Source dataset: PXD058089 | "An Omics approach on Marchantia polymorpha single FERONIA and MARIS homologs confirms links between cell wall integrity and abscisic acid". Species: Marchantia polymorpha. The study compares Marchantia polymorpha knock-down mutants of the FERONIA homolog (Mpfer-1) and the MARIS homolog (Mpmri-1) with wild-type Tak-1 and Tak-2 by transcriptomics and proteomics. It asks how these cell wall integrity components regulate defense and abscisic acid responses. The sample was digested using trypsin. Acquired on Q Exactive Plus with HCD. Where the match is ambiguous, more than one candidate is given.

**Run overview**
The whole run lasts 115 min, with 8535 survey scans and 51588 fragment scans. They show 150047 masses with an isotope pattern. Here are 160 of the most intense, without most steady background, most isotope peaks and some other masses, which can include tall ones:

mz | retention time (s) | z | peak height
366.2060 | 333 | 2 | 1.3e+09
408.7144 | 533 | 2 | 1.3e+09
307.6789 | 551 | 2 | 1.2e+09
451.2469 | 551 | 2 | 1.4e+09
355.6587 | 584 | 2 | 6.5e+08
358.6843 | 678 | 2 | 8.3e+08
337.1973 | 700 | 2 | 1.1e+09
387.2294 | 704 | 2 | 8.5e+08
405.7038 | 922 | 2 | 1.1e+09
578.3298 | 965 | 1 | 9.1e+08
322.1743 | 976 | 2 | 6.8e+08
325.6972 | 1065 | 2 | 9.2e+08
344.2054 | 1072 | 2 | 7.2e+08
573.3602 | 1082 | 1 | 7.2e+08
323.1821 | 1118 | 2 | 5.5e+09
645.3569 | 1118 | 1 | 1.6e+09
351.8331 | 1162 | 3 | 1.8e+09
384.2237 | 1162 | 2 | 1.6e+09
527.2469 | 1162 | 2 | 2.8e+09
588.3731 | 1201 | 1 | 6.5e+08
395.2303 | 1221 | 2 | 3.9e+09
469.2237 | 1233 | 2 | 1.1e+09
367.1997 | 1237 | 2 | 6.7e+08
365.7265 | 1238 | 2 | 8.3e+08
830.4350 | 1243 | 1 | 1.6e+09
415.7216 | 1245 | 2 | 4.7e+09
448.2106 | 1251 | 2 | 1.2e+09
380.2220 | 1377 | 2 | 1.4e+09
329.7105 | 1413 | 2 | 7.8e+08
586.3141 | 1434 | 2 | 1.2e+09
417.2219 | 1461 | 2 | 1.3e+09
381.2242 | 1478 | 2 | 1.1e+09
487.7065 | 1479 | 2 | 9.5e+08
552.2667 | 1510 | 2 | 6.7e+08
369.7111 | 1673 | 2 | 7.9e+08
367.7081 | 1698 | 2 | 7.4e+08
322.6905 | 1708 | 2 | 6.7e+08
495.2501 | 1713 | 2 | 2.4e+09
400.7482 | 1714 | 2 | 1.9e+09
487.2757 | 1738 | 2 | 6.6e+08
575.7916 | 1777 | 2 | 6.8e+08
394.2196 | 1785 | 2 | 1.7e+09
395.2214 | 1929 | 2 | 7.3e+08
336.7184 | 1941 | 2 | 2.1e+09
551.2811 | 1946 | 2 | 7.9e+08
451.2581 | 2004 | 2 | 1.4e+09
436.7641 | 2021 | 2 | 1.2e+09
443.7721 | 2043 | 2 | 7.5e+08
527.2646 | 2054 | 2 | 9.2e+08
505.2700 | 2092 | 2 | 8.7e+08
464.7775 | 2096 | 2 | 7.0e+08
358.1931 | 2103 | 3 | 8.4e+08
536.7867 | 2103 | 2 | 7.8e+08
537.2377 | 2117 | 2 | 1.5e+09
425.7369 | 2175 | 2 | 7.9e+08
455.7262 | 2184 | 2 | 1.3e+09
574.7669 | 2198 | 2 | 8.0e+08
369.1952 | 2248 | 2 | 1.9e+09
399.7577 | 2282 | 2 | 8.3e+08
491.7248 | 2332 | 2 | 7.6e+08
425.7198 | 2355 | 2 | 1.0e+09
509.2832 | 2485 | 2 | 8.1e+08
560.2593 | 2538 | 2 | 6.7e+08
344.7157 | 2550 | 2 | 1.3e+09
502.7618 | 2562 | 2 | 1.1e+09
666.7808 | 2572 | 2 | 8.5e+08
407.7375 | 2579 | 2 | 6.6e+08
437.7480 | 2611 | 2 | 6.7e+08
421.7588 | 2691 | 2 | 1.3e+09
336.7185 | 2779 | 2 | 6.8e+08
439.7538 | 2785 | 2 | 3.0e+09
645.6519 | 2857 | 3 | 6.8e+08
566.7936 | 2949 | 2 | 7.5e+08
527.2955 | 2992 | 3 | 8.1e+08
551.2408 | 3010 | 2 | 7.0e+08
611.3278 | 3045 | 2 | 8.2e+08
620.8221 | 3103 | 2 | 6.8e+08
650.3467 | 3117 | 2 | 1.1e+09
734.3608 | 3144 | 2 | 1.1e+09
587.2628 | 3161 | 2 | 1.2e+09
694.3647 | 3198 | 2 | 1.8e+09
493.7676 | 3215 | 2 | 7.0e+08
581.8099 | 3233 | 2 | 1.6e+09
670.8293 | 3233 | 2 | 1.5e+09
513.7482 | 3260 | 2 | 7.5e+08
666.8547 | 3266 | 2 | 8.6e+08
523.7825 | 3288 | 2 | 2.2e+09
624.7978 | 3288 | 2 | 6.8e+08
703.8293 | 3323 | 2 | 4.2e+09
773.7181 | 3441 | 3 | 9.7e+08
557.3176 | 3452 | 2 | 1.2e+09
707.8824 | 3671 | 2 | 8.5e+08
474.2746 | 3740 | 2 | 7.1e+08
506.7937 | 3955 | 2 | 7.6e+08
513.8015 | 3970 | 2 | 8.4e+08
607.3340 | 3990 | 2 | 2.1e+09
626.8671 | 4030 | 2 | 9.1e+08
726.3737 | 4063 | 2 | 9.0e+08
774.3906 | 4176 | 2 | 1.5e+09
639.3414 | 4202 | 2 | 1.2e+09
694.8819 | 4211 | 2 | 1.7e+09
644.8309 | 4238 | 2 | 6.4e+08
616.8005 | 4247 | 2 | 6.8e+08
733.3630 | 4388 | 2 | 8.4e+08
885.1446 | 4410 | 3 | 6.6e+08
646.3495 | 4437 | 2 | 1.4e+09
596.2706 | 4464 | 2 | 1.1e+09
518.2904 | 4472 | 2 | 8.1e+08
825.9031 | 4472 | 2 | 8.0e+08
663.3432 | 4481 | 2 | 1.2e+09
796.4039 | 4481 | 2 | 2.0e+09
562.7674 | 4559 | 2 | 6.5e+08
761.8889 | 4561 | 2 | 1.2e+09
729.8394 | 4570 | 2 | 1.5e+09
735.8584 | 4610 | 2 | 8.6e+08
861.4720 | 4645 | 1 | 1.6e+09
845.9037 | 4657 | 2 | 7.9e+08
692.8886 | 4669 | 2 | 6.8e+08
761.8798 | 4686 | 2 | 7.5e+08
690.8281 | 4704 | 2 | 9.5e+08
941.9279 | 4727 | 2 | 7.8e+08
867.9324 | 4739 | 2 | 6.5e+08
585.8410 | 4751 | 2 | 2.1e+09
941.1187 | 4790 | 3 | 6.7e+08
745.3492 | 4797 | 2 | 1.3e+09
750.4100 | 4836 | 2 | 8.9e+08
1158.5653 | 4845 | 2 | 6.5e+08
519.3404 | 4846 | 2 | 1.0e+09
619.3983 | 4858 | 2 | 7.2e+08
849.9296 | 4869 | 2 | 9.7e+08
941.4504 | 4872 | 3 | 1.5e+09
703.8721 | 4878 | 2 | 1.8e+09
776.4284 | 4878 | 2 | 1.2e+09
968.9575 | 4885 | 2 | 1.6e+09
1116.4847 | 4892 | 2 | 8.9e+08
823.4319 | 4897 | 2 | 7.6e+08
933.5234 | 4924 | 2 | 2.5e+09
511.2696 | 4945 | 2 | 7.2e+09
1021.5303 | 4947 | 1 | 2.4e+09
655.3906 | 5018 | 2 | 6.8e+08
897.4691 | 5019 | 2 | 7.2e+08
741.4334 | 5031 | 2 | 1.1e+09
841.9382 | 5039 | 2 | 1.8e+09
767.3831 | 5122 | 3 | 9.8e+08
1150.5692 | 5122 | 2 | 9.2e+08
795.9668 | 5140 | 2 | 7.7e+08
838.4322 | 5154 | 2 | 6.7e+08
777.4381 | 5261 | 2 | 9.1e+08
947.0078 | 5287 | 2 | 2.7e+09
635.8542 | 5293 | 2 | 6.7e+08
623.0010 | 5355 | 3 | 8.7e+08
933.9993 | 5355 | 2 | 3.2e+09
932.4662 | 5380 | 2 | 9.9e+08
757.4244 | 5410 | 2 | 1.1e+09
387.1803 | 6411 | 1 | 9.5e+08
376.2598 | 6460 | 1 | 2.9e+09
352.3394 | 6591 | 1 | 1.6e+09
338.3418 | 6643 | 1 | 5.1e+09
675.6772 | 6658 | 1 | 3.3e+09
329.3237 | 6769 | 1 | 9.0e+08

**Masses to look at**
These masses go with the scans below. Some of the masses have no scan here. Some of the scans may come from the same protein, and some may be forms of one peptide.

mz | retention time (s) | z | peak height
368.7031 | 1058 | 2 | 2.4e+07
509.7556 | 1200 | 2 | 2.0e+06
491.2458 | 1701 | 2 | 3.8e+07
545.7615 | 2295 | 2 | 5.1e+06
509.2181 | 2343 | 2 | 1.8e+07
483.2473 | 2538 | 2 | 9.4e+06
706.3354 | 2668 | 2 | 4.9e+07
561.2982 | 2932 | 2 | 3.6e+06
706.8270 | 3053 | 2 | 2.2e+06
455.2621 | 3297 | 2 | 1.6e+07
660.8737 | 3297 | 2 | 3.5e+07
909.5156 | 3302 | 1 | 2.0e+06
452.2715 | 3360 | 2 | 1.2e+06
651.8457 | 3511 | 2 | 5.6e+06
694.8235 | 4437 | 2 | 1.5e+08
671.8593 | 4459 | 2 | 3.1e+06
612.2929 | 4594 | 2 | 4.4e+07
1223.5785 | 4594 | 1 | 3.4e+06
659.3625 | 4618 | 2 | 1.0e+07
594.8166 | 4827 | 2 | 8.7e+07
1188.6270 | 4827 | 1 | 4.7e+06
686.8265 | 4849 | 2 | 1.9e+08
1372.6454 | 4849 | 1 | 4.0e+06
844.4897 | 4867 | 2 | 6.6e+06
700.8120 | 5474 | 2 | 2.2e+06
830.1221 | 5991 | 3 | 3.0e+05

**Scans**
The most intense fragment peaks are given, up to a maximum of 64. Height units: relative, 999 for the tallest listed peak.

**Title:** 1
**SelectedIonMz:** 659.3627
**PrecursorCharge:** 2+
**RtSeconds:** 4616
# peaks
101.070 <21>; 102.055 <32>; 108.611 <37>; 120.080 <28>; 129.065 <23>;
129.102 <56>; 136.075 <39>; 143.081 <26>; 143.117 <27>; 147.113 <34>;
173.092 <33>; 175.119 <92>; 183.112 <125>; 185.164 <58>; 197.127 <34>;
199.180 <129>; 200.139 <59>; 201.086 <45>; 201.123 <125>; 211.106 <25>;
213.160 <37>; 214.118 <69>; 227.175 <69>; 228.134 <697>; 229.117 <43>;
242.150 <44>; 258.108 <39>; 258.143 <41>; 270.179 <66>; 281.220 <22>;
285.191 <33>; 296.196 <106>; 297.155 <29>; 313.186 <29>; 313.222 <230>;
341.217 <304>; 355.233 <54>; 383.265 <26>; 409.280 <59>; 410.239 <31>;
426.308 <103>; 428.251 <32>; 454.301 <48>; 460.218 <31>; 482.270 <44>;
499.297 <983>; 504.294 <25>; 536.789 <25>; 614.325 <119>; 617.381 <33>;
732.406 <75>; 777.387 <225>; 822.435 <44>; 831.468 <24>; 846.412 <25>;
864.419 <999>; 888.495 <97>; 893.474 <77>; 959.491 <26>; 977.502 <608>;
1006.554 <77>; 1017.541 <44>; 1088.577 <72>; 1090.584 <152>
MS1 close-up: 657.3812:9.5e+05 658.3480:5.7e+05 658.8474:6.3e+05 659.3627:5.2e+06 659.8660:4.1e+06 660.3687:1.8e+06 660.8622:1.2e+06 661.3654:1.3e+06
Fragment assignments:
* 175.119 = y1 +R
* 499.297 = y4 +PNL
* 614.325 = y5 +D
* 777.387 = y6 +Y
* 864.419 = y7 +S
* 977.502 = y8 +L
* 1090.584 = y9 +L
* 129.065 = b2 +AG
* 228.134 = b3 +V
* 341.217 = b4 +L
* 454.301 = b5 +L
* 482.270 = y4-NH3
* 846.412 = y7-H2O
* 959.491 = y8-H2O
* 536.789 = y9-H2O²⁺
* 101.070 = a2
* 200.139 = a3
* 313.222 = a4
* 426.308 = a5
* 183.112 = internal-LS-H2O
* 185.164 = internal-VL-CO
* 199.180 = internal-LL-CO
* 201.123 = internal-LS
* 213.160 = internal-VL
* 227.175 = internal-LL
* 270.179 = internal-GVL
* 383.265 = internal-GVLL
* 136.075 = imm. Y
Suggested sequence: AGVLLSYDPNLR
Assignment confidence: near certain, 99%
Could also be: none close
Source protein: fructokinase (AXG93_285s1090, A0A176VSY5)
Probable second peptide in the scan: AAAVLASDGGFVIK/2 at m/z 659.87, with b2 143.081, y1 147.113, b3 214.118, b4 313.186, y8 822.435, y9 893.474, y10 1006.554

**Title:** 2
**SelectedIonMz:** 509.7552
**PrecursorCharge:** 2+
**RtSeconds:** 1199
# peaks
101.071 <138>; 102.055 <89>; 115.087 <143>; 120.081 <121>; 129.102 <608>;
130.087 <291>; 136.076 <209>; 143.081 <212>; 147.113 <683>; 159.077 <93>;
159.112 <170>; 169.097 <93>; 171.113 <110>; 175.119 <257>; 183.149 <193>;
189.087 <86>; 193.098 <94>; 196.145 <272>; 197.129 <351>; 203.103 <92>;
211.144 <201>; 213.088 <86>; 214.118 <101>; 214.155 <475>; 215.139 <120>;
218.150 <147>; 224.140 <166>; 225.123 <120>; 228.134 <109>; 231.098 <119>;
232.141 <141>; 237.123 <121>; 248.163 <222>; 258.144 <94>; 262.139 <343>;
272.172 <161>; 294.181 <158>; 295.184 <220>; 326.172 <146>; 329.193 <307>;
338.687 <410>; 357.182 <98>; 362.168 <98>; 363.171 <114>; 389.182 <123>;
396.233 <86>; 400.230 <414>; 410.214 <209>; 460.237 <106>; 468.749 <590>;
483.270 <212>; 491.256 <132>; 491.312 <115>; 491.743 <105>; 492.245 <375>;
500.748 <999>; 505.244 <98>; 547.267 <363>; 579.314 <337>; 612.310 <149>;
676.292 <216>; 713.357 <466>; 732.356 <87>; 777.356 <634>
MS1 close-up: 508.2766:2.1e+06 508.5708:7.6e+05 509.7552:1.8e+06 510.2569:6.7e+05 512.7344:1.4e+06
Fragment assignments:
* 175.119 = y1 +R
* 272.172 = y2 +P
* 329.193 = y3 +G
* 400.230 = y4 +A
* 547.267 = y5 +M[Oxidation]
* 777.356 = y7 +TE
* 389.182 = y7²⁺
* 483.270 = y5-CH4SO
* 612.310 = y6-CH4SO
* 713.357 = y7-CH4SO
* 357.182 = y7-CH4SO²⁺
* 224.140 = b2-H2O
* 225.123 = b2-NH3
* 326.172 = b3-NH3
* 101.071 = a1
* 214.155 = a2
* 500.748 = parent-H2O²⁺
* 102.055 = imm. E
Suggested sequence: QLTEM[Oxidation]AGPR
Assignment confidence: near certain, 99%
Could also be: none close
Source protein: G domain-containing protein (Mp_7g03470, A0AAF6BVS0)

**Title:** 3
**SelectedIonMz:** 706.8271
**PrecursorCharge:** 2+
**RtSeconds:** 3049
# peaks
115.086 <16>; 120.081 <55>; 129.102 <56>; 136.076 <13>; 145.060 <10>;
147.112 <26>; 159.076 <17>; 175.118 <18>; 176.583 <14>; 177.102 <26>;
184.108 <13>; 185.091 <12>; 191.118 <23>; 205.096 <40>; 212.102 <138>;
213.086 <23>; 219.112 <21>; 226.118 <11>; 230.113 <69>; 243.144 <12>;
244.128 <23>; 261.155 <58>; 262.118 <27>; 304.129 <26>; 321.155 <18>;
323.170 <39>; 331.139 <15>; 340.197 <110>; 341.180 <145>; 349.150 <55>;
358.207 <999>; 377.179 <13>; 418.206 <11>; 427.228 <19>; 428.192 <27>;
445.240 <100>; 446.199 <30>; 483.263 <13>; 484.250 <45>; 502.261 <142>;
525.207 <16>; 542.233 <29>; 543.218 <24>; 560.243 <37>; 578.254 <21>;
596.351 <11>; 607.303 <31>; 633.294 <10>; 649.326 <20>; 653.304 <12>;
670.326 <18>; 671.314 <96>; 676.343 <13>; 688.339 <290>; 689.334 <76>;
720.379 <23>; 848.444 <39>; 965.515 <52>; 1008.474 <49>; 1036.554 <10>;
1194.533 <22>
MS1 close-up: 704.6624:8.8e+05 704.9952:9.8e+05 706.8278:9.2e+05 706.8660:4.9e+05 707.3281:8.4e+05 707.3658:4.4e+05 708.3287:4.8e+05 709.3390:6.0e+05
Fragment assignments:
* 175.118 = y1 +R
* 607.303 = y5
* 720.379 = y6 +I
* 848.444 = y8 +GA
* 1008.474 = y9 +C[Carbamidomethyl]
* 1194.533 = y11 +N[Deamidated]A
* 633.294 = y12²⁺ +A
* 219.112 = b2 +FA
* 191.118 = a2
* 120.081 = imm. F
Suggested sequence: FAN[Deamidated]AC[Carbamidomethyl]GAITTTER
Assignment confidence: very likely, 85%
Could also be: none close
Source protein: fructokinase (AXG93_285s1090, A0A176VSY5)

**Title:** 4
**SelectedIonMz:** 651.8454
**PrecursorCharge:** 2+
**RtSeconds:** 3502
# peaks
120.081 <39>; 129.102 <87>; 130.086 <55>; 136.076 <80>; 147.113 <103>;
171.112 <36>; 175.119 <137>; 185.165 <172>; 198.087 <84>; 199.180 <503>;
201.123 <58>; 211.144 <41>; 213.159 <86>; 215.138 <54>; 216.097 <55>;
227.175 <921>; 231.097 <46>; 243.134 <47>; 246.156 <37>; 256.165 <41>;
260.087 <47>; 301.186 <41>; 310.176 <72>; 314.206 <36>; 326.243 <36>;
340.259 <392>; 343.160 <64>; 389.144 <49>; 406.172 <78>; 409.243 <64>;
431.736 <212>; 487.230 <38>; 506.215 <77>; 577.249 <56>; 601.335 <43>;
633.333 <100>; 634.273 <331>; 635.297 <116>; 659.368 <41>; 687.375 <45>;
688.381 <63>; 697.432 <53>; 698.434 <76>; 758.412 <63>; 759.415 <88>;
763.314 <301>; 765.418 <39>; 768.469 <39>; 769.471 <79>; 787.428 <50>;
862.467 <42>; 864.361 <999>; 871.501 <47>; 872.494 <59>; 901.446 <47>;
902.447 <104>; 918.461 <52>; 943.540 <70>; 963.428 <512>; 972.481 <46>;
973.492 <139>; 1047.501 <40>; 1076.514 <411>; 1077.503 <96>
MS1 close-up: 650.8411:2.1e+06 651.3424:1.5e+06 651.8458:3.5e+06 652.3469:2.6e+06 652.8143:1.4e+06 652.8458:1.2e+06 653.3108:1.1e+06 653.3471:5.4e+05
Fragment assignments:
* 175.119 = y1 +R
* 506.215 = y4 +NGC[Carbamidomethyl]
* 577.249 = y5 +A
* 634.273 = y6 +G
* 763.314 = y7 +E
* 864.361 = y8 +T
* 963.428 = y9 +V
* 1076.514 = y10 +L
* 227.175 = b2 +LL
* 340.259 = b3 +L
* 199.180 = a2
* 185.165 = internal-LV-CO
* 201.123 = internal-VT
* 213.159 = internal-LV
* 231.097 = internal-TE
* 314.206 = internal-LVT
* 326.243 = internal-LLV
Suggested sequence: LLLVTEGANGC[Carbamidomethyl]R
Assignment confidence: near certain, 99%
Could also be: none close
Source protein: fructokinase (AXG93_285s1090, A0A176VSY5)

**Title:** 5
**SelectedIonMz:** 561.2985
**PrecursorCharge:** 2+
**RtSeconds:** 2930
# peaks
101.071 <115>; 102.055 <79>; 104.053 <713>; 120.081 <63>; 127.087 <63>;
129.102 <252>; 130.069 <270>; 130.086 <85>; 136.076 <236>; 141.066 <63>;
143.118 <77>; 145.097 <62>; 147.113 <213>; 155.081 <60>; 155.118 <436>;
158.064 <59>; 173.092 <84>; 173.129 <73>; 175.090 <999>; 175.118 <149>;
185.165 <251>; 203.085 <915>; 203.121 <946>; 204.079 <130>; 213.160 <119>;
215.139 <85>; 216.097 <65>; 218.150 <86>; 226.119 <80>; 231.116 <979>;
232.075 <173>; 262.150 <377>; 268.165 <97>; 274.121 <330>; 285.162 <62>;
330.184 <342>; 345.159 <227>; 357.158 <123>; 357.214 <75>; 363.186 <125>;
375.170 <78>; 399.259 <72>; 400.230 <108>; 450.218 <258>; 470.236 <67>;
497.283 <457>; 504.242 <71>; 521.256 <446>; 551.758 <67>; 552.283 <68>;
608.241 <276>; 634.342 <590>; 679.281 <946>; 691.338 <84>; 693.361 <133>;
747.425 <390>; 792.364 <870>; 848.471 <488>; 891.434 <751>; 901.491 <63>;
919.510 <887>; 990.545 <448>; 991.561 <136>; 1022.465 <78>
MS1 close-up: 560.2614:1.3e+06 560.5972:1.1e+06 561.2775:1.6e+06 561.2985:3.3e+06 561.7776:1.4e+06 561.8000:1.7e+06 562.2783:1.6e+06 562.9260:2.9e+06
Fragment assignments:
* 147.113 = y1 +K
* 363.186 = y3 +SE
* 450.218 = y4 +S
* 521.256 = y5 +A
* 634.342 = y6 +L
* 747.425 = y7 +L
* 848.471 = y8 +T
* 919.510 = y9 +A
* 990.545 = y10 +A
* 203.085 = b2 +MA
* 274.121 = b3 +A
* 375.170 = b4 +T
* 129.102 = y1-H2O
* 130.086 = y1-NH3
* 901.491 = y9-H2O
* 357.158 = b4-H2O
* 175.090 = a2
* 145.097 = internal-AT-CO
* 155.081 = internal-AT-H2O
* 173.092 = internal-AT
* 215.139 = internal-TL
* 357.214 = internal-AATL
* 399.259 = internal-ATLL
* 102.055 = imm. E
* 104.053 = imm. M
Suggested sequence: MAATLLASSEK
Assignment confidence: near certain, 99%
Could also be: none close
Source protein: G domain-containing protein (Mp_7g03470, A0AAF6BVS0)

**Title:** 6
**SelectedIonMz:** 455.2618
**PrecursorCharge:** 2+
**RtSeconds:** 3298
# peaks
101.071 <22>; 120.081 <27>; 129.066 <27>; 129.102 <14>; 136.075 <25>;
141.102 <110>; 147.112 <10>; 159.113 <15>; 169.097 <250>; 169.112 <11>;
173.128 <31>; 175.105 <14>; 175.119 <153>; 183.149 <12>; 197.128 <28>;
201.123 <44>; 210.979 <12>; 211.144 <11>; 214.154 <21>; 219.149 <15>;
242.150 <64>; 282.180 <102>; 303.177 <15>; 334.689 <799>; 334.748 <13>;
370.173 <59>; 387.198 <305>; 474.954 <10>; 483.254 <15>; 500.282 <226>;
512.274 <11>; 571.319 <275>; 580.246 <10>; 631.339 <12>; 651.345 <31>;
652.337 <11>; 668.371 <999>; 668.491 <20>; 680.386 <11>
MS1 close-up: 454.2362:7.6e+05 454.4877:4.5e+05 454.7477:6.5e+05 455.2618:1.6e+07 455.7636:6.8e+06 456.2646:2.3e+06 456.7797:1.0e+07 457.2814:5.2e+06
Fragment assignments:
* 175.119 = y1 +R
* 387.198 = y3 +PD
* 500.282 = y4 +L
* 571.319 = y5 +A
* 668.371 = y6 +P
* 334.689 = y6²⁺
* 129.066 = b2 +GA
* 242.150 = b3 +I
* 370.173 = y3-NH3
* 483.254 = y4-NH3
* 651.345 = y6-NH3
* 101.071 = a2
* 214.154 = a3
* 141.102 = internal-PA-CO
* 169.097 = internal-PA
* 183.149 = internal-IP-CO
* 211.144 = internal-IP
* 282.180 = internal-AIP
Suggested sequence: GAIPALPDR
Assignment confidence: near certain, 99%
Could also be: none close
Source protein: fructokinase (AXG93_285s1090, A0A176VSY5)

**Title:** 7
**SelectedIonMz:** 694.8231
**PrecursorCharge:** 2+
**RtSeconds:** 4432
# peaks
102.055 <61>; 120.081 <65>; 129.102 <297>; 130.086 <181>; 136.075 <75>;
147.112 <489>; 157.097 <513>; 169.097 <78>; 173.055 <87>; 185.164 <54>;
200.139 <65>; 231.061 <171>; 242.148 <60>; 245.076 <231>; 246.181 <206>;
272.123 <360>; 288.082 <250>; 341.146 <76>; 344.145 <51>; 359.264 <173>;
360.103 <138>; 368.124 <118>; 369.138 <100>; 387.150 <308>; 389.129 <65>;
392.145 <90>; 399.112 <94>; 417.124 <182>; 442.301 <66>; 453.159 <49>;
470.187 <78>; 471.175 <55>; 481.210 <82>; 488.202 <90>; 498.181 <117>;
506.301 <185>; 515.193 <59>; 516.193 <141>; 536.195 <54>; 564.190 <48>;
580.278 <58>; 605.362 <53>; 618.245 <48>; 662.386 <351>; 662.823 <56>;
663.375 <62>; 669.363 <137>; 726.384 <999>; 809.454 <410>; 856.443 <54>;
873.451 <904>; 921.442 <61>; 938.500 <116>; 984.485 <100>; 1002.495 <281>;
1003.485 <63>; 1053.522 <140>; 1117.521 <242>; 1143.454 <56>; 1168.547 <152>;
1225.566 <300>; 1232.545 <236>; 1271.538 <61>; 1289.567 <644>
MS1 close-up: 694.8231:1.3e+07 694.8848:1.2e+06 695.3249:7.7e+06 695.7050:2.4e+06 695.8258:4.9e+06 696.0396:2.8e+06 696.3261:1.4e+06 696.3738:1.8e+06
Fragment assignments:
* 147.112 = y1 +K
* 246.181 = y2 +V
* 359.264 = y3 +L
* 506.301 = y4 +M[Oxidation]
* 669.363 = y5 +Y
* 726.384 = y6 +G
* 873.451 = y7 +F
* 1002.495 = y8 +E
* 1117.521 = y9 +D
* 1232.545 = y10 +D
* 1289.567 = y11 +G
* 157.097 = b2 +VG
* 272.123 = b3 +D
* 387.150 = b4 +D
* 516.193 = b5 +E
* 1143.454 = b10
* 130.086 = y1-NH3
* 442.301 = y4-CH4SO
* 605.362 = y5-CH4SO
* 662.386 = y6-CH4SO
* 809.454 = y7-CH4SO
* 938.500 = y8-CH4SO
* 984.485 = y8-H2O
* 1053.522 = y9-CH4SO
* 1168.547 = y10-CH4SO
* 1225.566 = y11-CH4SO
* 369.138 = b4-H2O
* 498.181 = b5-H2O
* 129.102 = a2
* 662.823 = parent-CH4SO²⁺
* 173.055 = internal-GD
* 231.061 = internal-DD
* 245.076 = internal-DE
* 288.082 = internal-GDD
* 360.103 = internal-DDE
* 368.124 = internal-GYM[Oxidation]
* 392.145 = internal-DEF
* 417.124 = internal-GDDE
* 481.210 = internal-GYM[Oxidation]L
* 515.193 = internal-FGYM[Oxidation]
* 102.055 = imm. E
* 120.081 = imm. F
* 136.075 = imm. Y
Suggested sequence: VGDDEFGYM[Oxidation]LVK
Assignment confidence: near certain, 99%
Could also be: none close
Source protein: fructokinase (AXG93_285s1090, A0A176VSY5)

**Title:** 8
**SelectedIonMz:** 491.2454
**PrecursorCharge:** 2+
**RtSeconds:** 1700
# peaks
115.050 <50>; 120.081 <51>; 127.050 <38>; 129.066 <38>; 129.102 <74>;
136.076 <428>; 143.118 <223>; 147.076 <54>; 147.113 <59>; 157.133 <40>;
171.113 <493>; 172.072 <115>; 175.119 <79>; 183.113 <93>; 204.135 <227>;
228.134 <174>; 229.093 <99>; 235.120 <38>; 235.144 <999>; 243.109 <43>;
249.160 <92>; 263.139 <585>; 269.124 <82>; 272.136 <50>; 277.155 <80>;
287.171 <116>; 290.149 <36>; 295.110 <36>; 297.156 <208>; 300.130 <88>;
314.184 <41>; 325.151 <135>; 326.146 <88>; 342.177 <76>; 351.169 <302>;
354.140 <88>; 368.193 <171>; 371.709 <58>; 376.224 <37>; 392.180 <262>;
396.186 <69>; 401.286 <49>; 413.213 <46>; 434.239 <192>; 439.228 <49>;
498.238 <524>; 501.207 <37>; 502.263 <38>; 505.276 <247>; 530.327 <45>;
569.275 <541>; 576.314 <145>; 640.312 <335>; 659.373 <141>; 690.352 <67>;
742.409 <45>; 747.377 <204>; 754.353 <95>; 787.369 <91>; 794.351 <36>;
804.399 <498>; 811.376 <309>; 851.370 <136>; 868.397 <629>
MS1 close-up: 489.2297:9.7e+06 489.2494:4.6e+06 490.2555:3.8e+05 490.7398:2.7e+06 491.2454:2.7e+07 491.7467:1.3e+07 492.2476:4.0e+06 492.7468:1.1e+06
Fragment assignments:
* 147.113 = y1 +K
* 204.135 = y2 +G
* 351.169 = y3 +M[Oxidation]
* 498.238 = y4 +F
* 569.275 = y5 +A
* 640.312 = y6 +A
* 754.353 = y7 +N
* 811.376 = y8 +G
* 868.397 = y9 +G
* 171.113 = b2 +LG
* 228.134 = b3 +G
* 342.177 = b4 +N
* 413.213 = b5 +A
* 129.102 = y1-H2O
* 287.171 = y3-CH4SO
* 434.239 = y4-CH4SO
* 505.276 = y5-CH4SO
* 576.314 = y6-CH4SO
* 690.352 = y7-CH4SO
* 747.377 = y8-CH4SO
* 794.351 = y8-NH3
* 804.399 = y9-CH4SO
* 851.370 = y9-NH3
* 325.151 = b4-NH3
* 396.186 = b5-NH3
* 143.118 = a2
* 314.184 = a4
* 115.050 = internal-GG
* 172.072 = internal-GN
* 229.093 = internal-GGN
* 243.109 = internal-GNA
* 290.149 = internal-AAF
* 295.110 = internal-FM[Oxidation]
* 300.130 = internal-GGNA
* 120.081 = imm. F
Suggested sequence: LGGNAAFM[Oxidation]GK
Assignment confidence: near certain, 99%
Could also be: none close
Source protein: fructokinase (AXG93_285s1090, A0A176VSY5)

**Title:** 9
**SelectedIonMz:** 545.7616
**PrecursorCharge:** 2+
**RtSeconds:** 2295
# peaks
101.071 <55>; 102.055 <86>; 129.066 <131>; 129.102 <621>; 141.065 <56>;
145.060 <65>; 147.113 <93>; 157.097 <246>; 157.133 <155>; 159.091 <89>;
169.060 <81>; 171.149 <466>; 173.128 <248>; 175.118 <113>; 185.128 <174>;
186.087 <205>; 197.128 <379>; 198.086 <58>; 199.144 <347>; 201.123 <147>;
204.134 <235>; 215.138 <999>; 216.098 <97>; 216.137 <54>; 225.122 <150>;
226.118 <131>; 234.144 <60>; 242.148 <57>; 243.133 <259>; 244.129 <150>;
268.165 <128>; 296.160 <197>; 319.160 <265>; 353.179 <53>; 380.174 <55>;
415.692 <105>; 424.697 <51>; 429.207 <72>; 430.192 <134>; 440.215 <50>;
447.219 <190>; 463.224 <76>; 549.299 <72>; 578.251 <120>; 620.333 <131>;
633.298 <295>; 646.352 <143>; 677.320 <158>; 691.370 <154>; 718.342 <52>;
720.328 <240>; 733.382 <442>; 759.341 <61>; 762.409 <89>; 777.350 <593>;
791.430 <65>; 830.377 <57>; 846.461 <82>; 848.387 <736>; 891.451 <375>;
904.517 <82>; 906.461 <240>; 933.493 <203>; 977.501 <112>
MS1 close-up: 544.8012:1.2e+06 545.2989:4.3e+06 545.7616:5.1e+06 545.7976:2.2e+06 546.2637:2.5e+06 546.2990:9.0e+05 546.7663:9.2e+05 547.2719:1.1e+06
Fragment assignments:
* 147.113 = y1 +K
* 204.134 = y2 +G
* 319.160 = y3 +D
* 447.219 = y4 +Q
* 633.298 = y5 +W
* 720.328 = y6 +S
* 777.350 = y7 +G
* 848.387 = y8 +A
* 424.697 = y8²⁺
* 243.133 = b2 +EL
* 129.102 = y1-H2O
* 429.207 = y4-H2O
* 430.192 = y4-NH3
* 759.341 = y7-H2O
* 380.174 = y7-H2O²⁺
* 830.377 = y8-H2O
* 415.692 = y8-H2O²⁺
* 225.122 = b2-H2O
* 296.160 = b3-H2O
* 353.179 = b4-H2O
* 440.215 = b5-H2O
* 102.055 = a1
* 215.138 = a2
* 129.066 = internal-AG
* 145.060 = internal-GS
* 157.133 = internal-LA-CO
* 185.128 = internal-LA
* 198.086 = internal-AGS-H2O
* 216.098 = internal-AGS
* 242.148 = internal-LAG
* 101.071 = imm. Q
* 159.091 = imm. W
Suggested sequence: ELAGSWQDGK
Assignment confidence: near certain, 99%
Could also be: none close
Source protein: G domain-containing protein (Mp_7g03470, A0AAF6BVS0)
Probable second peptide in the scan: VVLTVDNSSR/2 at m/z 545.30, with y1 175.118, b2 199.144, y4 463.224, y5 578.251, y6 677.320, y8 891.451

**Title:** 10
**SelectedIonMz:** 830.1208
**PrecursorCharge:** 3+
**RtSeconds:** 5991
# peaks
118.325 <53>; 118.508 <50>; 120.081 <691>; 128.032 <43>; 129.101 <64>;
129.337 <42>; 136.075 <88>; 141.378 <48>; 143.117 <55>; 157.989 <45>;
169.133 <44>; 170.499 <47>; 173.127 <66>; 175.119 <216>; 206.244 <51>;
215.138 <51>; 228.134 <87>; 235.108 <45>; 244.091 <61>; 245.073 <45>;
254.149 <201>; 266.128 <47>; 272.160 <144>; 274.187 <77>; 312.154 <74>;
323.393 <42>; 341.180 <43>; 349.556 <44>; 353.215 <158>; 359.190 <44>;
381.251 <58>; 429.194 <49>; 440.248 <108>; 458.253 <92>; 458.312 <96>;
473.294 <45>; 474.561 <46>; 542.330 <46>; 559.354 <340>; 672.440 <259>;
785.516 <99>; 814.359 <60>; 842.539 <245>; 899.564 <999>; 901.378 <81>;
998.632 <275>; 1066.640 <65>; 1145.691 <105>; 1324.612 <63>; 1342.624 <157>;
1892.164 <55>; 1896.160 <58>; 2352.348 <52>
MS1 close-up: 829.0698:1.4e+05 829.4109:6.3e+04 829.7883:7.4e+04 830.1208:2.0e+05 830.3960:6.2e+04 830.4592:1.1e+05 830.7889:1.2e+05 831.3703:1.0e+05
Fragment assignments:
* 175.119 = y1 +R
* 274.187 = y2 +V
* 458.312 = y4 +AL
* 559.354 = y5 +T
* 672.440 = y6 +L
* 785.516 = y7 +L
* 842.539 = y8 +G
* 899.564 = y9 +G
* 998.632 = y10 +V
* 1145.691 = y11 +F
* 272.160 = b3 +GLT
* 458.253 = b5 +VS
* 1342.624 = b15
* 542.330 = y5-NH3
* 254.149 = b3-H2O
* 353.215 = b4-H2O
* 440.248 = b5-H2O
* 1324.612 = b15-H2O
* 143.117 = a2
* 215.138 = internal-LT
* 228.134 = internal-GGL
* 244.091 = internal-AGD
* 312.154 = internal-PVD
* 120.081 = imm. F
Suggested sequence: GLTVSPVDTTGAGDAFVGGLLTALVR at M+1
Assignment confidence: very likely, 90%
Could also be: none close
Source protein: fructokinase (AXG93_285s1090, A0A176VSY5)

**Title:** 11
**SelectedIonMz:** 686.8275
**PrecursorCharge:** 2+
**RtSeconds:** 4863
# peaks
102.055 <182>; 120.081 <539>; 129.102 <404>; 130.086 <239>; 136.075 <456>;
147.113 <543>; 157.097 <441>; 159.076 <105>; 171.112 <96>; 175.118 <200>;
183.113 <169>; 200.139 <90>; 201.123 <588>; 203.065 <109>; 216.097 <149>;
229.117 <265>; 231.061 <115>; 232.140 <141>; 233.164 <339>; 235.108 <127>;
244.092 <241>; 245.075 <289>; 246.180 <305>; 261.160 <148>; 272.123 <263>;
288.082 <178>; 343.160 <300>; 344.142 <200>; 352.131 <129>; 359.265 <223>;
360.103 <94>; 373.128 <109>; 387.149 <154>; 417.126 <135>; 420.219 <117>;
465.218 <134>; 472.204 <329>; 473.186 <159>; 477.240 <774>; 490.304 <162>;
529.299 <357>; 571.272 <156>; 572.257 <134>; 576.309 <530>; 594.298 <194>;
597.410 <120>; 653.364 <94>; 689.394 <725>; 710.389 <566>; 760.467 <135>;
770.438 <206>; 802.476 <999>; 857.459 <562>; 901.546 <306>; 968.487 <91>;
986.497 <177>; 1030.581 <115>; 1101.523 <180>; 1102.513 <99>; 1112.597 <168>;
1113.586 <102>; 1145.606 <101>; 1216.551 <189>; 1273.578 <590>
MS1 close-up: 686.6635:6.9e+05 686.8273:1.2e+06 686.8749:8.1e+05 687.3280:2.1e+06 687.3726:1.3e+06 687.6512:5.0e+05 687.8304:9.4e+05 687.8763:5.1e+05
Compared with scan 7, this peptide measures about 15.99 Da lighter. Recurring here: that scan's b2, b3, b4, y1, y2 and y3. Moved by the same mass: that scan's y4 to 490.304, y5 to 653.364, y6 to 710.389, y7 to 857.459, y8 to 986.497.
Fragment assignments:
* 147.113 = y1 +K
* 246.180 = y2 +V
* 359.265 = y3 +L
* 490.304 = y4 +M
* 653.364 = y5 +Y
* 710.389 = y6 +G
* 857.459 = y7 +F
* 986.497 = y8 +E
* 1101.523 = y9 +D
* 1216.551 = y10 +D
* 1273.578 = y11 +G
* 157.097 = b2 +VG
* 272.123 = b3 +D
* 387.149 = b4 +D
* 130.086 = y1-NH3
* 968.487 = y8-H2O
* 129.102 = a2
* 288.082 = internal-GDD
* 352.131 = internal-GYM
* 360.103 = internal-DDE
* 417.126 = internal-GDDE
* 465.218 = internal-GYML
* 102.055 = imm. E
* 120.081 = imm. F
* 136.075 = imm. Y
Suggested sequence: VGDDEFGYMLVK
Assignment confidence: near certain, 99%
Could also be: none close
Source protein: fructokinase (AXG93_285s1090, A0A176VSY5)

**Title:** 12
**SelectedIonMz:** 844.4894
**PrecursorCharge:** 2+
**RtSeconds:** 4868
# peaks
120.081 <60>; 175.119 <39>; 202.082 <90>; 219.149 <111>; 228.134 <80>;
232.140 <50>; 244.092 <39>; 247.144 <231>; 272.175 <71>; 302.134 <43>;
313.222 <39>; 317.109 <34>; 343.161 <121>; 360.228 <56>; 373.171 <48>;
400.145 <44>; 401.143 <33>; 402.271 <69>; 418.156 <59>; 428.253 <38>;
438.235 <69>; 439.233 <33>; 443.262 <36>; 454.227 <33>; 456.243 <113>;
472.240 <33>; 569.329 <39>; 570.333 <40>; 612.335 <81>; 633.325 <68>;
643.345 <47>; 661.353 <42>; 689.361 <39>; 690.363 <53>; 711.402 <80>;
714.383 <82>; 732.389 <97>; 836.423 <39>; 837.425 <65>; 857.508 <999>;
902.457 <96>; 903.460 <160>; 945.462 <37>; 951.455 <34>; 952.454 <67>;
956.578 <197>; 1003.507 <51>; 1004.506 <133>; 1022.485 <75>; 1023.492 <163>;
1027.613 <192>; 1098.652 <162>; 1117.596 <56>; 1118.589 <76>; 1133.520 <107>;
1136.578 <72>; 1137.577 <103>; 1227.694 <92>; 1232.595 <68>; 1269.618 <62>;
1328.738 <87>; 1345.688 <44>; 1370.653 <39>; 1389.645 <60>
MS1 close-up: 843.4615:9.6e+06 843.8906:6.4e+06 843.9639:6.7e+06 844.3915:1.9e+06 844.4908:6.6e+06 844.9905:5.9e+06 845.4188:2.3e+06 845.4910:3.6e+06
Fragment assignments:
* 402.271 = y4
* 857.508 = y9
* 956.578 = y10 +V
* 1027.613 = y11 +A
* 1098.652 = y12 +A
* 1227.694 = y13 +E
* 1328.738 = y14 +T
* 247.144 = b2 +VF
* 360.228 = b3 +L
* 661.353 = b6 +TEA
* 732.389 = b7 +A
* 443.262 = b4-H2O
* 643.345 = b6-H2O
* 714.383 = b7-H2O
* 219.149 = a2
* 302.134 = internal-TEA
* 373.171 = internal-TEAA
* 120.081 = imm. F
Suggested sequence: VFLTEAAVPGTTVGVVK
Assignment confidence: near certain, 99%
Could also be: none close
Source protein: G domain-containing protein (Mp_7g03470, A0AAF6BVS0)
Probable second peptide in the scan: QDVIVGMGLNEDELR/2 at m/z 844.42, with y1 175.119, b2 244.092, b3 343.161, b4 456.243, b6 612.335, y8 945.462, y10 1133.520, y11 1232.595

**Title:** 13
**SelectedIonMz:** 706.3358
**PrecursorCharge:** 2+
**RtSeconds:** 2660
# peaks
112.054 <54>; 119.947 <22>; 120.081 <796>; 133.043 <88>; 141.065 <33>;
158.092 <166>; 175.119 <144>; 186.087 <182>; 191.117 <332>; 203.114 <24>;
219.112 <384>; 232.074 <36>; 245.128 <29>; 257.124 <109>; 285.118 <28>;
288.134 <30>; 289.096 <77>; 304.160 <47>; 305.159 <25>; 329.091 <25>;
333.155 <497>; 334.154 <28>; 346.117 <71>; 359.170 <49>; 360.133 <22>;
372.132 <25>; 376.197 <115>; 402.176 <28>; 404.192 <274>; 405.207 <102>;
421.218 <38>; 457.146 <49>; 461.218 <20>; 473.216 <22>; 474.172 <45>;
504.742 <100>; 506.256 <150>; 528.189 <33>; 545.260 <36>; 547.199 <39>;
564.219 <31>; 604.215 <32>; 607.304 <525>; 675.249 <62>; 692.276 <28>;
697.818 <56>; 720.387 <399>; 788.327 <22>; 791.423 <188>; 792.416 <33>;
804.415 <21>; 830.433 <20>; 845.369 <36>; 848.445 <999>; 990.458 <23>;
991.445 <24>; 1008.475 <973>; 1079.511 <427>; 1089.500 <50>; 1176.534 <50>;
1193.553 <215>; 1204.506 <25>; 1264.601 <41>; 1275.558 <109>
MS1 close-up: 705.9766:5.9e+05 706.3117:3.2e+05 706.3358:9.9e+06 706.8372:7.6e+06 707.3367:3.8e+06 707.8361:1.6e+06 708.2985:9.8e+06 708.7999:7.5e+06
Compared with scan 3, this peptide measures about 0.98 Da lighter. Recurring here: that scan's b2, y1, y5, y6, y8 and y9. Shifted by that mass: scan 3's y11 to 1193.553.
Fragment assignments:
* 175.119 = y1 +R
* 304.160 = y2 +E
* 405.207 = y3 +T
* 506.256 = y4 +T
* 607.304 = y5 +T
* 720.387 = y6 +I
* 791.423 = y7 +A
* 848.445 = y8 +G
* 1008.475 = y9 +C[Carbamidomethyl]
* 504.742 = y9²⁺
* 1079.511 = y10 +A
* 1193.553 = y11 +N
* 1264.601 = y12 +A
* 219.112 = b2 +FA
* 333.155 = b3 +N
* 404.192 = b4 +A
* 564.219 = b5 +C[Carbamidomethyl]
* 692.276 = b7 +GA
* 158.092 = y1-NH3
* 830.433 = y8-H2O
* 990.458 = y9-H2O
* 991.445 = y9-NH3
* 1176.534 = y11-NH3
* 547.199 = b5-NH3
* 604.215 = b6-NH3
* 675.249 = b7-NH3
* 191.117 = a2
* 305.159 = a3
* 376.197 = a4
* 697.818 = parent-NH3²⁺
* 186.087 = internal-AN
* 232.074 = internal-AC[Carbamidomethyl]
* 257.124 = internal-ANA
* 289.096 = internal-AC[Carbamidomethyl]G
* 346.117 = internal-NAC[Carbamidomethyl]
* 360.133 = internal-AC[Carbamidomethyl]GA
* 402.176 = internal-C[Carbamidomethyl]GAI
* 120.081 = imm. F
* 133.043 = imm. C(cam)
Suggested sequence: FANAC[Carbamidomethyl]GAITTTER
Assignment confidence: near certain, 99%
Could also be: none close
Source protein: fructokinase (AXG93_285s1090, A0A176VSY5)

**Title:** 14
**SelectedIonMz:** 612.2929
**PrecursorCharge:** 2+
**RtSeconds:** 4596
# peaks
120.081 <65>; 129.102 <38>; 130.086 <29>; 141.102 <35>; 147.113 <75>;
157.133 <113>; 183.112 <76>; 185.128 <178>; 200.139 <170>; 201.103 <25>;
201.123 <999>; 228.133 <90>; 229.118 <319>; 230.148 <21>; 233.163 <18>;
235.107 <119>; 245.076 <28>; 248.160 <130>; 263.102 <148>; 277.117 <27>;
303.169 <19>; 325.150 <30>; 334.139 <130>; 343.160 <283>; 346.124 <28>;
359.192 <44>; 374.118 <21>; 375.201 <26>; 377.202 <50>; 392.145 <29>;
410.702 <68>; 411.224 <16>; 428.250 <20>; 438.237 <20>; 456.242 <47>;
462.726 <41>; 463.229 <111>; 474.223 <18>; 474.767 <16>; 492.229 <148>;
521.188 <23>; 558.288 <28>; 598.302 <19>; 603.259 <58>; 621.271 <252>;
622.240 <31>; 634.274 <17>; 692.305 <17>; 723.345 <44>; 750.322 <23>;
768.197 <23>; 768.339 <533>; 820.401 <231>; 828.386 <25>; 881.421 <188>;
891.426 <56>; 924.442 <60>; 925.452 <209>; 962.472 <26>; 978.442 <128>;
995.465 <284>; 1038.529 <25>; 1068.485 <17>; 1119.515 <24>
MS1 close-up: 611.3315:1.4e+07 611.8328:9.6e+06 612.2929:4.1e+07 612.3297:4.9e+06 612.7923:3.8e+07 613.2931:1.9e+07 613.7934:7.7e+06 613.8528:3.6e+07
Fragment assignments:
* 147.113 = y1 +K
* 248.160 = y2 +T
* 377.202 = y3 +E
* 492.229 = y4 +D
* 621.271 = y5 +E
* 768.339 = y6 +F
* 881.421 = y7 +L
* 995.465 = y8 +N
* 229.118 = b2 +DL
* 343.160 = b3 +N
* 456.242 = b4 +L
* 129.102 = y1-H2O
* 130.086 = y1-NH3
* 230.148 = y2-H2O
* 359.192 = y3-H2O
* 474.223 = y4-H2O
* 603.259 = y5-H2O
* 750.322 = y6-H2O
* 978.442 = y8-NH3
* 325.150 = b3-H2O
* 438.237 = b4-H2O
* 201.123 = a2
* 428.250 = a4
* 200.139 = internal-LN-CO
* 228.133 = internal-LN
* 245.076 = internal-ED
* 277.117 = internal-FE
* 346.124 = internal-DET
* 374.118 = internal-EDE
* 375.201 = internal-NLF
* 392.145 = internal-FED
* 521.188 = internal-FEDE
* 120.081 = imm. F
Suggested sequence: DLNLFEDETK
Assignment confidence: near certain, 99%
Could also be: none close
Source protein: fructokinase (AXG93_285s1090, A0A176VSY5)
Probable second peptide in the scan: DFAAPPGMFGSK/2 at m/z 612.79, with b2 263.102, b3 334.139, y7 723.345, y8 820.401, y10 962.472

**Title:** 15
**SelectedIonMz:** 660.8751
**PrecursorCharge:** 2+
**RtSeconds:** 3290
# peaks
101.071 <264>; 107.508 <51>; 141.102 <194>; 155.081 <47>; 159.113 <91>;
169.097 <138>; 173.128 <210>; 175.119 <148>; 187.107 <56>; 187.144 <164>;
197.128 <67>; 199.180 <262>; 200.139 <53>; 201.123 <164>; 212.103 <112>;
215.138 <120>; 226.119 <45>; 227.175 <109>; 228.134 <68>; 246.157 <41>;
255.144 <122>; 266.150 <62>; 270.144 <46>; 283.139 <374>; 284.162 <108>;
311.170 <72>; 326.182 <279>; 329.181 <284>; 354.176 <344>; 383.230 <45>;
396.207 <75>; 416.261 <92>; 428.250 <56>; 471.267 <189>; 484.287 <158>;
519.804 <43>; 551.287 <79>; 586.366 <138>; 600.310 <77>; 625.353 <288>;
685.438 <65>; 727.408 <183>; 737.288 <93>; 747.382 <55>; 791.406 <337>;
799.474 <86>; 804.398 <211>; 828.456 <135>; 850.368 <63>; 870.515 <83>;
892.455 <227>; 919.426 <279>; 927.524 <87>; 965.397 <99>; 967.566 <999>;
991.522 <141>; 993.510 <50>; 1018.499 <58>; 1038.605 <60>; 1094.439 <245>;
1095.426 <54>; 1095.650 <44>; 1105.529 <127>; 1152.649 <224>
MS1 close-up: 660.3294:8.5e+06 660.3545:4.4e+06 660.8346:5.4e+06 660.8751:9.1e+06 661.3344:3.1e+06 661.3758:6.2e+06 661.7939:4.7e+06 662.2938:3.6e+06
Fragment assignments:
* 175.119 = y1 +R
* 246.157 = y2 +A
* 416.261 = y4 +GI
* 586.366 = y6 +AV
* 685.438 = y7 +V
* 799.474 = y8 +N
* 870.515 = y9 +A
* 967.566 = y10 +P
* 484.287 = y10²⁺
* 1038.605 = y11 +A
* 519.804 = y11²⁺
* 1152.649 = y13 +GG
* 625.353 = y14²⁺ +P
* 169.097 = b2 +AP
* 226.119 = b3 +G
* 283.139 = b4 +G
* 354.176 = b5 +A
* 141.102 = a2
* 255.144 = a4
* 326.182 = a5
* 212.103 = internal-PGG
* 228.134 = internal-AVG
Suggested sequence: APGGAPANVAVGIAR
Assignment confidence: near certain, 99%
Could also be: none close
Source protein: fructokinase (AXG93_285s1090, A0A176VSY5)
Probable second peptide in the scan: LTSVDGFEPAQR/2 at m/z 660.33, with b2 215.138, y4 471.267, y5 600.310, y6 747.382, y7 804.398, y8 919.426, y9 1018.499, y10 1105.529

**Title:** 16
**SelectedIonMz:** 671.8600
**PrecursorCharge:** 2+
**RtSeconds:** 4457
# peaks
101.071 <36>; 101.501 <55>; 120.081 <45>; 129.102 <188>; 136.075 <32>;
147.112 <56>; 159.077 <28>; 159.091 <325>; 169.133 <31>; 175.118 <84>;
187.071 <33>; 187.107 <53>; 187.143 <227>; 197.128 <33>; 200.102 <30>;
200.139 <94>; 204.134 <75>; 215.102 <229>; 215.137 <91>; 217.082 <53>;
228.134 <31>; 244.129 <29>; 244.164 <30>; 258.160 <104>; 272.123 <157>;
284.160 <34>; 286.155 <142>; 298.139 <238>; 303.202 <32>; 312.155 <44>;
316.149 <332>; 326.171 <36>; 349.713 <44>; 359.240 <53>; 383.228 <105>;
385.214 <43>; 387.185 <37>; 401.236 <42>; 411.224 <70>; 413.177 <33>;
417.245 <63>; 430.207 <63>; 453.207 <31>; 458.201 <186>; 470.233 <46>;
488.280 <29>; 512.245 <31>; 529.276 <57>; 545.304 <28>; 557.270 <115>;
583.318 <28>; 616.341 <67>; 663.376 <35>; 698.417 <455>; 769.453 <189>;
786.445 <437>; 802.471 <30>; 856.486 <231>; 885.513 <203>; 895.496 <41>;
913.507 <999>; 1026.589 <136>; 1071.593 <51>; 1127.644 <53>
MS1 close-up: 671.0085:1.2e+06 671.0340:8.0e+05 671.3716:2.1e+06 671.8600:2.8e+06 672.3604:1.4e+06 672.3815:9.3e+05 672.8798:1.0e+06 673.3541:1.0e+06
Fragment assignments:
* 147.112 = y1 +K
* 204.134 = y2 +G
* 303.202 = y3 +V
* 417.245 = y4 +N
* 545.304 = y5 +Q
* 616.341 = y6 +A
* 786.445 = y8 +IG
* 885.513 = y9 +V
* 1071.593 = y10 +W
* 272.123 = b3 +GDV
* 458.201 = b4 +W
* 557.270 = b5 +V
* 129.102 = y1-H2O
* 187.107 = y2-NH3
* 385.214 = y8-NH3²⁺
* 244.129 = a3
* 430.207 = a4
* 529.276 = a5
* 101.071 = imm. Q
* 159.091 = imm. W
Suggested sequence: GDVWVIGAQNVGK
Assignment confidence: near certain, 99%
Could also be: none close
Source protein: G domain-containing protein (Mp_7g03470, A0AAF6BVS0)

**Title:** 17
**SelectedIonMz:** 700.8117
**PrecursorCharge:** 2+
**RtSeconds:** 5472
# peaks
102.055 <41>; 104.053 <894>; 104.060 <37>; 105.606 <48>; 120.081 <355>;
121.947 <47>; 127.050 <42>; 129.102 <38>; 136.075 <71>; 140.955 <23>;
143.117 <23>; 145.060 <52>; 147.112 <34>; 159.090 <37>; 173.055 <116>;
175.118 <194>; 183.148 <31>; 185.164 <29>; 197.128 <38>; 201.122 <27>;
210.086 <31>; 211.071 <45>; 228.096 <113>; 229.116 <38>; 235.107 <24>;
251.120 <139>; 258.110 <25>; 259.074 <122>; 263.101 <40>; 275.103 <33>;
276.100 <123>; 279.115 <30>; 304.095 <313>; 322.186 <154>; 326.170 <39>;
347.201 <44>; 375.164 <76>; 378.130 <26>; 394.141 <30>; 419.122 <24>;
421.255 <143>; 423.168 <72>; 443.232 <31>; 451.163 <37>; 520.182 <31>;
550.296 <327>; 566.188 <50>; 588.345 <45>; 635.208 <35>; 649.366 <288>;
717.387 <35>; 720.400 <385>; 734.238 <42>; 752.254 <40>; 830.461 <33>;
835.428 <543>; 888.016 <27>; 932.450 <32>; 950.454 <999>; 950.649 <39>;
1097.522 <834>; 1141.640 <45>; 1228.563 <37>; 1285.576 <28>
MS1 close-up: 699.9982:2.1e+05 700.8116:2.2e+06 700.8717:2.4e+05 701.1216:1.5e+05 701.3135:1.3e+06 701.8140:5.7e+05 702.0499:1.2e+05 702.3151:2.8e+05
Fragment assignments:
* 175.118 = y1 +R
* 322.186 = y2 +F
* 421.255 = y3 +V
* 550.296 = y4 +E
* 649.366 = y5 +V
* 720.400 = y6 +A
* 835.428 = y7 +D
* 950.454 = y8 +D
* 1097.522 = y9 +F
* 1228.563 = y10 +M
* 1285.576 = y11 +G
* 173.055 = b2 +N[Deamidated]G
* 304.095 = b3 +M
* 451.163 = b4 +F
* 566.188 = b5 +D
* 752.254 = b7 +DA
* 932.450 = y8-H2O
* 734.238 = b7-H2O
* 145.060 = a2
* 276.100 = a3
* 423.168 = a4
* 201.122 = internal-VE-CO
* 229.116 = internal-VE
* 235.107 = internal-FD-CO
* 251.120 = internal-MF-CO
* 263.101 = internal-FD
* 279.115 = internal-MF
* 378.130 = internal-FDD
* 394.141 = internal-MFD
* 102.055 = imm. E
* 104.053 = imm. M
* 120.081 = imm. F
Suggested sequence: N[Deamidated]GMFDDAVEVFR
Assignment confidence: near certain, 99%
Could also be: none close
Source protein: Smr domain-containing protein (Mp_7g11380, A0AAF6BYE4)

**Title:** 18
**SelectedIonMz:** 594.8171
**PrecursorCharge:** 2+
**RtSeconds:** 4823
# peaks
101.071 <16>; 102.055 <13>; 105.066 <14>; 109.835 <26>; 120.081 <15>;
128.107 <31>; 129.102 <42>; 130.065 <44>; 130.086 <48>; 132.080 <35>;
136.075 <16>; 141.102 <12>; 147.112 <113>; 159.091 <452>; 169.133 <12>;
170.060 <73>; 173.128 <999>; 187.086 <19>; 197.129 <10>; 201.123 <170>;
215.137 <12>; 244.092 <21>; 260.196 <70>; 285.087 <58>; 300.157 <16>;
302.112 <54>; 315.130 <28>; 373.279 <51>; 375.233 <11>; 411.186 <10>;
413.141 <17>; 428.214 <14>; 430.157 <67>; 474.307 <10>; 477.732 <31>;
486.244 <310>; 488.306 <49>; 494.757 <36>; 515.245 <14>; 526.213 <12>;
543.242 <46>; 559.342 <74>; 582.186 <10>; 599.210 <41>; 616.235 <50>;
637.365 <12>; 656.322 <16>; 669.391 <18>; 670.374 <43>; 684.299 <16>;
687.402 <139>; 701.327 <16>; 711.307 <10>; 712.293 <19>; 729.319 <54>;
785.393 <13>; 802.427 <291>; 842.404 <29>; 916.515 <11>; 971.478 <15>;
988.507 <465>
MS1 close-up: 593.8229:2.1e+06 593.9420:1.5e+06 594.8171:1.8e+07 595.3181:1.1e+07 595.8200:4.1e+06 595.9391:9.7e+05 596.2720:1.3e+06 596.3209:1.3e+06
Fragment assignments:
* 147.112 = y1 +K
* 260.196 = y2 +I
* 373.279 = y3 +I
* 488.306 = y4 +D
* 559.342 = y5 +A
* 687.402 = y6 +Q
* 802.427 = y7 +D
* 988.507 = y8 +W
* 494.757 = y8²⁺
* 201.123 = b2 +SI
* 701.327 = b6
* 129.102 = y1-H2O
* 130.086 = y1-NH3
* 669.391 = y6-H2O
* 670.374 = y6-NH3
* 971.478 = y8-NH3
* 486.244 = y8-NH3²⁺
* 684.299 = b6-NH3
* 173.128 = a2
* 244.092 = internal-DQ
* 300.157 = internal-ADI
* 302.112 = internal-WD
* 315.130 = internal-DQA
* 428.214 = internal-QADI
* 430.157 = internal-DQAD
* 101.071 = imm. Q
* 159.091 = imm. W
Suggested sequence: SIWDQADIIK
Assignment confidence: near certain, 99%
Could also be: none close
Source protein: fructokinase (AXG93_285s1090, A0A176VSY5)

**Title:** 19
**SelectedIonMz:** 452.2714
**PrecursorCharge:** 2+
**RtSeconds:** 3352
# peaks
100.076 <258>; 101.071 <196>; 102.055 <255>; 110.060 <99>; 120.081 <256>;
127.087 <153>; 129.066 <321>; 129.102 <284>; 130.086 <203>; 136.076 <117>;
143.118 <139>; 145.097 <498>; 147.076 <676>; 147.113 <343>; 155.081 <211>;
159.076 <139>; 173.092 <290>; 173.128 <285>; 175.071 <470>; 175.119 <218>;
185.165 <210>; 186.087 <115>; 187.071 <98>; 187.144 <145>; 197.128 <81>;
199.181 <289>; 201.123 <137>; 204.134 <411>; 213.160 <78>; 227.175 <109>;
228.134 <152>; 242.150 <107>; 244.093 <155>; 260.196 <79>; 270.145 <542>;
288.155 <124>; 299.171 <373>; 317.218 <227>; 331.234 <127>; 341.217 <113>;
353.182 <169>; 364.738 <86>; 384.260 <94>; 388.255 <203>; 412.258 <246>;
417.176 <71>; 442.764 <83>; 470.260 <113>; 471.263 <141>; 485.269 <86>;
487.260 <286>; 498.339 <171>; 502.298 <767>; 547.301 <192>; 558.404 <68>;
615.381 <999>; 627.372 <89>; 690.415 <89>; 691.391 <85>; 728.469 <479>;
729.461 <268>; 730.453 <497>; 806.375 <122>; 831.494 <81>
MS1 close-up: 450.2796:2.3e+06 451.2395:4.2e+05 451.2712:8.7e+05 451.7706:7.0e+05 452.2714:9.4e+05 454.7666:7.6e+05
Fragment assignments:
* 147.113 = y1 +K
* 204.134 = y2 +G
* 317.218 = y3 +L
* 388.255 = y4 +A
* 502.298 = y5 +N
* 615.381 = y6 +I
* 728.469 = y7 +L
* 364.738 = y7²⁺
* 175.071 = b2 +SS
* 288.155 = b3 +L
* 129.102 = y1-H2O
* 130.086 = y1-NH3
* 485.269 = y5-NH3
* 270.145 = b3-H2O
* 147.076 = a2
* 442.764 = parent-H2O²⁺
* 242.150 = internal-ALG
* 299.171 = internal-INA
* 341.217 = internal-LIN
* 412.258 = internal-LINA
Suggested sequence: SSLINALGK at M+1
Assignment confidence: near certain, 99%
Could also be: none close
Source protein: G domain-containing protein (Mp_7g03470, A0AAF6BVS0)

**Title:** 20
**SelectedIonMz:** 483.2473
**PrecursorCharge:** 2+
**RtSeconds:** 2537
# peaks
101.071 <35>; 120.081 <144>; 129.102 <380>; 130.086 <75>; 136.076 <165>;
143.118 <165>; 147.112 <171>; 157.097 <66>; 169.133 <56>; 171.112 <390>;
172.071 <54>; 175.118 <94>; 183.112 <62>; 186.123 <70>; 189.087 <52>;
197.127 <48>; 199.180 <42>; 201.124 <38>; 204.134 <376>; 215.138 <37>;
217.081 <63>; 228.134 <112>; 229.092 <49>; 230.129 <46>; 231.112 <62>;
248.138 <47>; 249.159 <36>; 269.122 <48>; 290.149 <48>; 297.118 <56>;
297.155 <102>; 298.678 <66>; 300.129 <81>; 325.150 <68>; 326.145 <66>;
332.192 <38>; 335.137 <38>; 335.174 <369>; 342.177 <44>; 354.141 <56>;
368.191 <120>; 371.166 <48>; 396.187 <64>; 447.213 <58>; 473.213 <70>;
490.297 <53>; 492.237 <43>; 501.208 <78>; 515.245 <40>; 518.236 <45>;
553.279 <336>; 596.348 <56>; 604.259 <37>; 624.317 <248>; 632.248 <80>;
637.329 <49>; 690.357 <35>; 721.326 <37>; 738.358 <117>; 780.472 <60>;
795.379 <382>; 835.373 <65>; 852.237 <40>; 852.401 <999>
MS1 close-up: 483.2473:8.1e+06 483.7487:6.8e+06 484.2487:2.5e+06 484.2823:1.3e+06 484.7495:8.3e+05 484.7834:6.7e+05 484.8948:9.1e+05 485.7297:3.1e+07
Relative to scan 8, this peptide measures about 16.00 Da lighter. Recurring here: that scan's b2, b3, b4, y1 and y2. Moved by the same mass: that scan's y3 to 335.174, y5 to 553.279, y6 to 624.317, y7 to 738.358, y8 to 795.379.
Fragment assignments:
* 147.112 = y1 +K
* 204.134 = y2 +G
* 335.174 = y3 +M
* 553.279 = y5 +AF
* 624.317 = y6 +A
* 738.358 = y7 +N
* 795.379 = y8 +G
* 852.401 = y9 +G
* 171.112 = b2 +LG
* 228.134 = b3 +G
* 342.177 = b4 +N
* 129.102 = y1-H2O
* 130.086 = y1-NH3
* 186.123 = y2-H2O
* 721.326 = y7-NH3
* 835.373 = y9-NH3
* 325.150 = b4-NH3
* 396.187 = b5-NH3
* 143.118 = a2
* 172.071 = internal-GN
* 229.092 = internal-GGN
* 290.149 = internal-AAF
* 300.129 = internal-GGNA
* 120.081 = imm. F
Suggested sequence: LGGNAAFMGK
Assignment confidence: near certain, 99%
Could also be: none close
Source protein: fructokinase (AXG93_285s1090, A0A176VSY5)

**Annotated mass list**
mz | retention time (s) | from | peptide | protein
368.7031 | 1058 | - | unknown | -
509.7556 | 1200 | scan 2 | QLTEM[Oxidation]AGPR | G domain-containing protein (A0AAF6BVS0)
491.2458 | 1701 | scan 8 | LGGNAAFM[Oxidation]GK | fructokinase (A0A176VSY5)
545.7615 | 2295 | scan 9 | ELAGSWQDGK | G domain-containing protein (A0AAF6BVS0)
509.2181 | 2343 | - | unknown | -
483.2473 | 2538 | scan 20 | LGGNAAFMGK | fructokinase (A0A176VSY5)
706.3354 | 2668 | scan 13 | FANAC[Carbamidomethyl]GAITTTER | fructokinase (A0A176VSY5)
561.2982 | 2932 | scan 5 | MAATLLASSEK | G domain-containing protein (A0AAF6BVS0)
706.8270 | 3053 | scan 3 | FAN[Deamidated]AC[Carbamidomethyl]GAITTTER | fructokinase (A0A176VSY5)
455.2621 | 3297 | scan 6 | GAIPALPDR | fructokinase (A0A176VSY5)
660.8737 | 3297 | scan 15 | APGGAPANVAVGIAR | fructokinase (A0A176VSY5)
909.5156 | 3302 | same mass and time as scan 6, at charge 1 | GAIPALPDR | fructokinase (A0A176VSY5)
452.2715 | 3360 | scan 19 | SSLINALGK at M+1 | G domain-containing protein (A0AAF6BVS0)
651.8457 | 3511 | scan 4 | LLLVTEGANGC[Carbamidomethyl]R | fructokinase (A0A176VSY5)
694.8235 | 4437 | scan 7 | VGDDEFGYM[Oxidation]LVK | fructokinase (A0A176VSY5)
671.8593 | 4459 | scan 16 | GDVWVIGAQNVGK | G domain-containing protein (A0AAF6BVS0)
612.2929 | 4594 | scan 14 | DLNLFEDETK | fructokinase (A0A176VSY5)
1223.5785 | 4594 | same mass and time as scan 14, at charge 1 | DLNLFEDETK | fructokinase (A0A176VSY5)
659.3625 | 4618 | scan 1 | AGVLLSYDPNLR | fructokinase (A0A176VSY5)
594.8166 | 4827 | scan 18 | SIWDQADIIK | fructokinase (A0A176VSY5)
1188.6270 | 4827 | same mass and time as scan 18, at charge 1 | SIWDQADIIK | fructokinase (A0A176VSY5)
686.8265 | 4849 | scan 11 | VGDDEFGYMLVK | fructokinase (A0A176VSY5)
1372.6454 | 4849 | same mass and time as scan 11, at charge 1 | VGDDEFGYMLVK | fructokinase (A0A176VSY5)
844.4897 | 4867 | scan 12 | VFLTEAAVPGTTVGVVK | G domain-containing protein (A0AAF6BVS0)
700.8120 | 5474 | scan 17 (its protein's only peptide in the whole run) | N[Deamidated]GMFDDAVEVFR | Smr domain-containing protein (A0AAF6BYE4) (rests on one peptide)
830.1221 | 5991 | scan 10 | GLTVSPVDTTGAGDAFVGGLLTALVR at M+1 | fructokinase (A0A176VSY5)

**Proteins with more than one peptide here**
- Scans 1, 3, 4, 6, 7, 8, 10, 11, 13, 14, 15, 18 and 20: 10 peptides of fructokinase (AXG93_285s1090, A0A176VSY5). These scans cover residues 238-274, 363-374, 390-399, 429-440, 452-487 and 494-515 of its 527 residues.
- Scans 2, 5, 9, 12, 16 and 19: 6 peptides of G domain-containing protein (Mp_7g03470, A0AAF6BVS0). These scans cover residues 312-332, 394-424 and 437-453 of its 652 residues.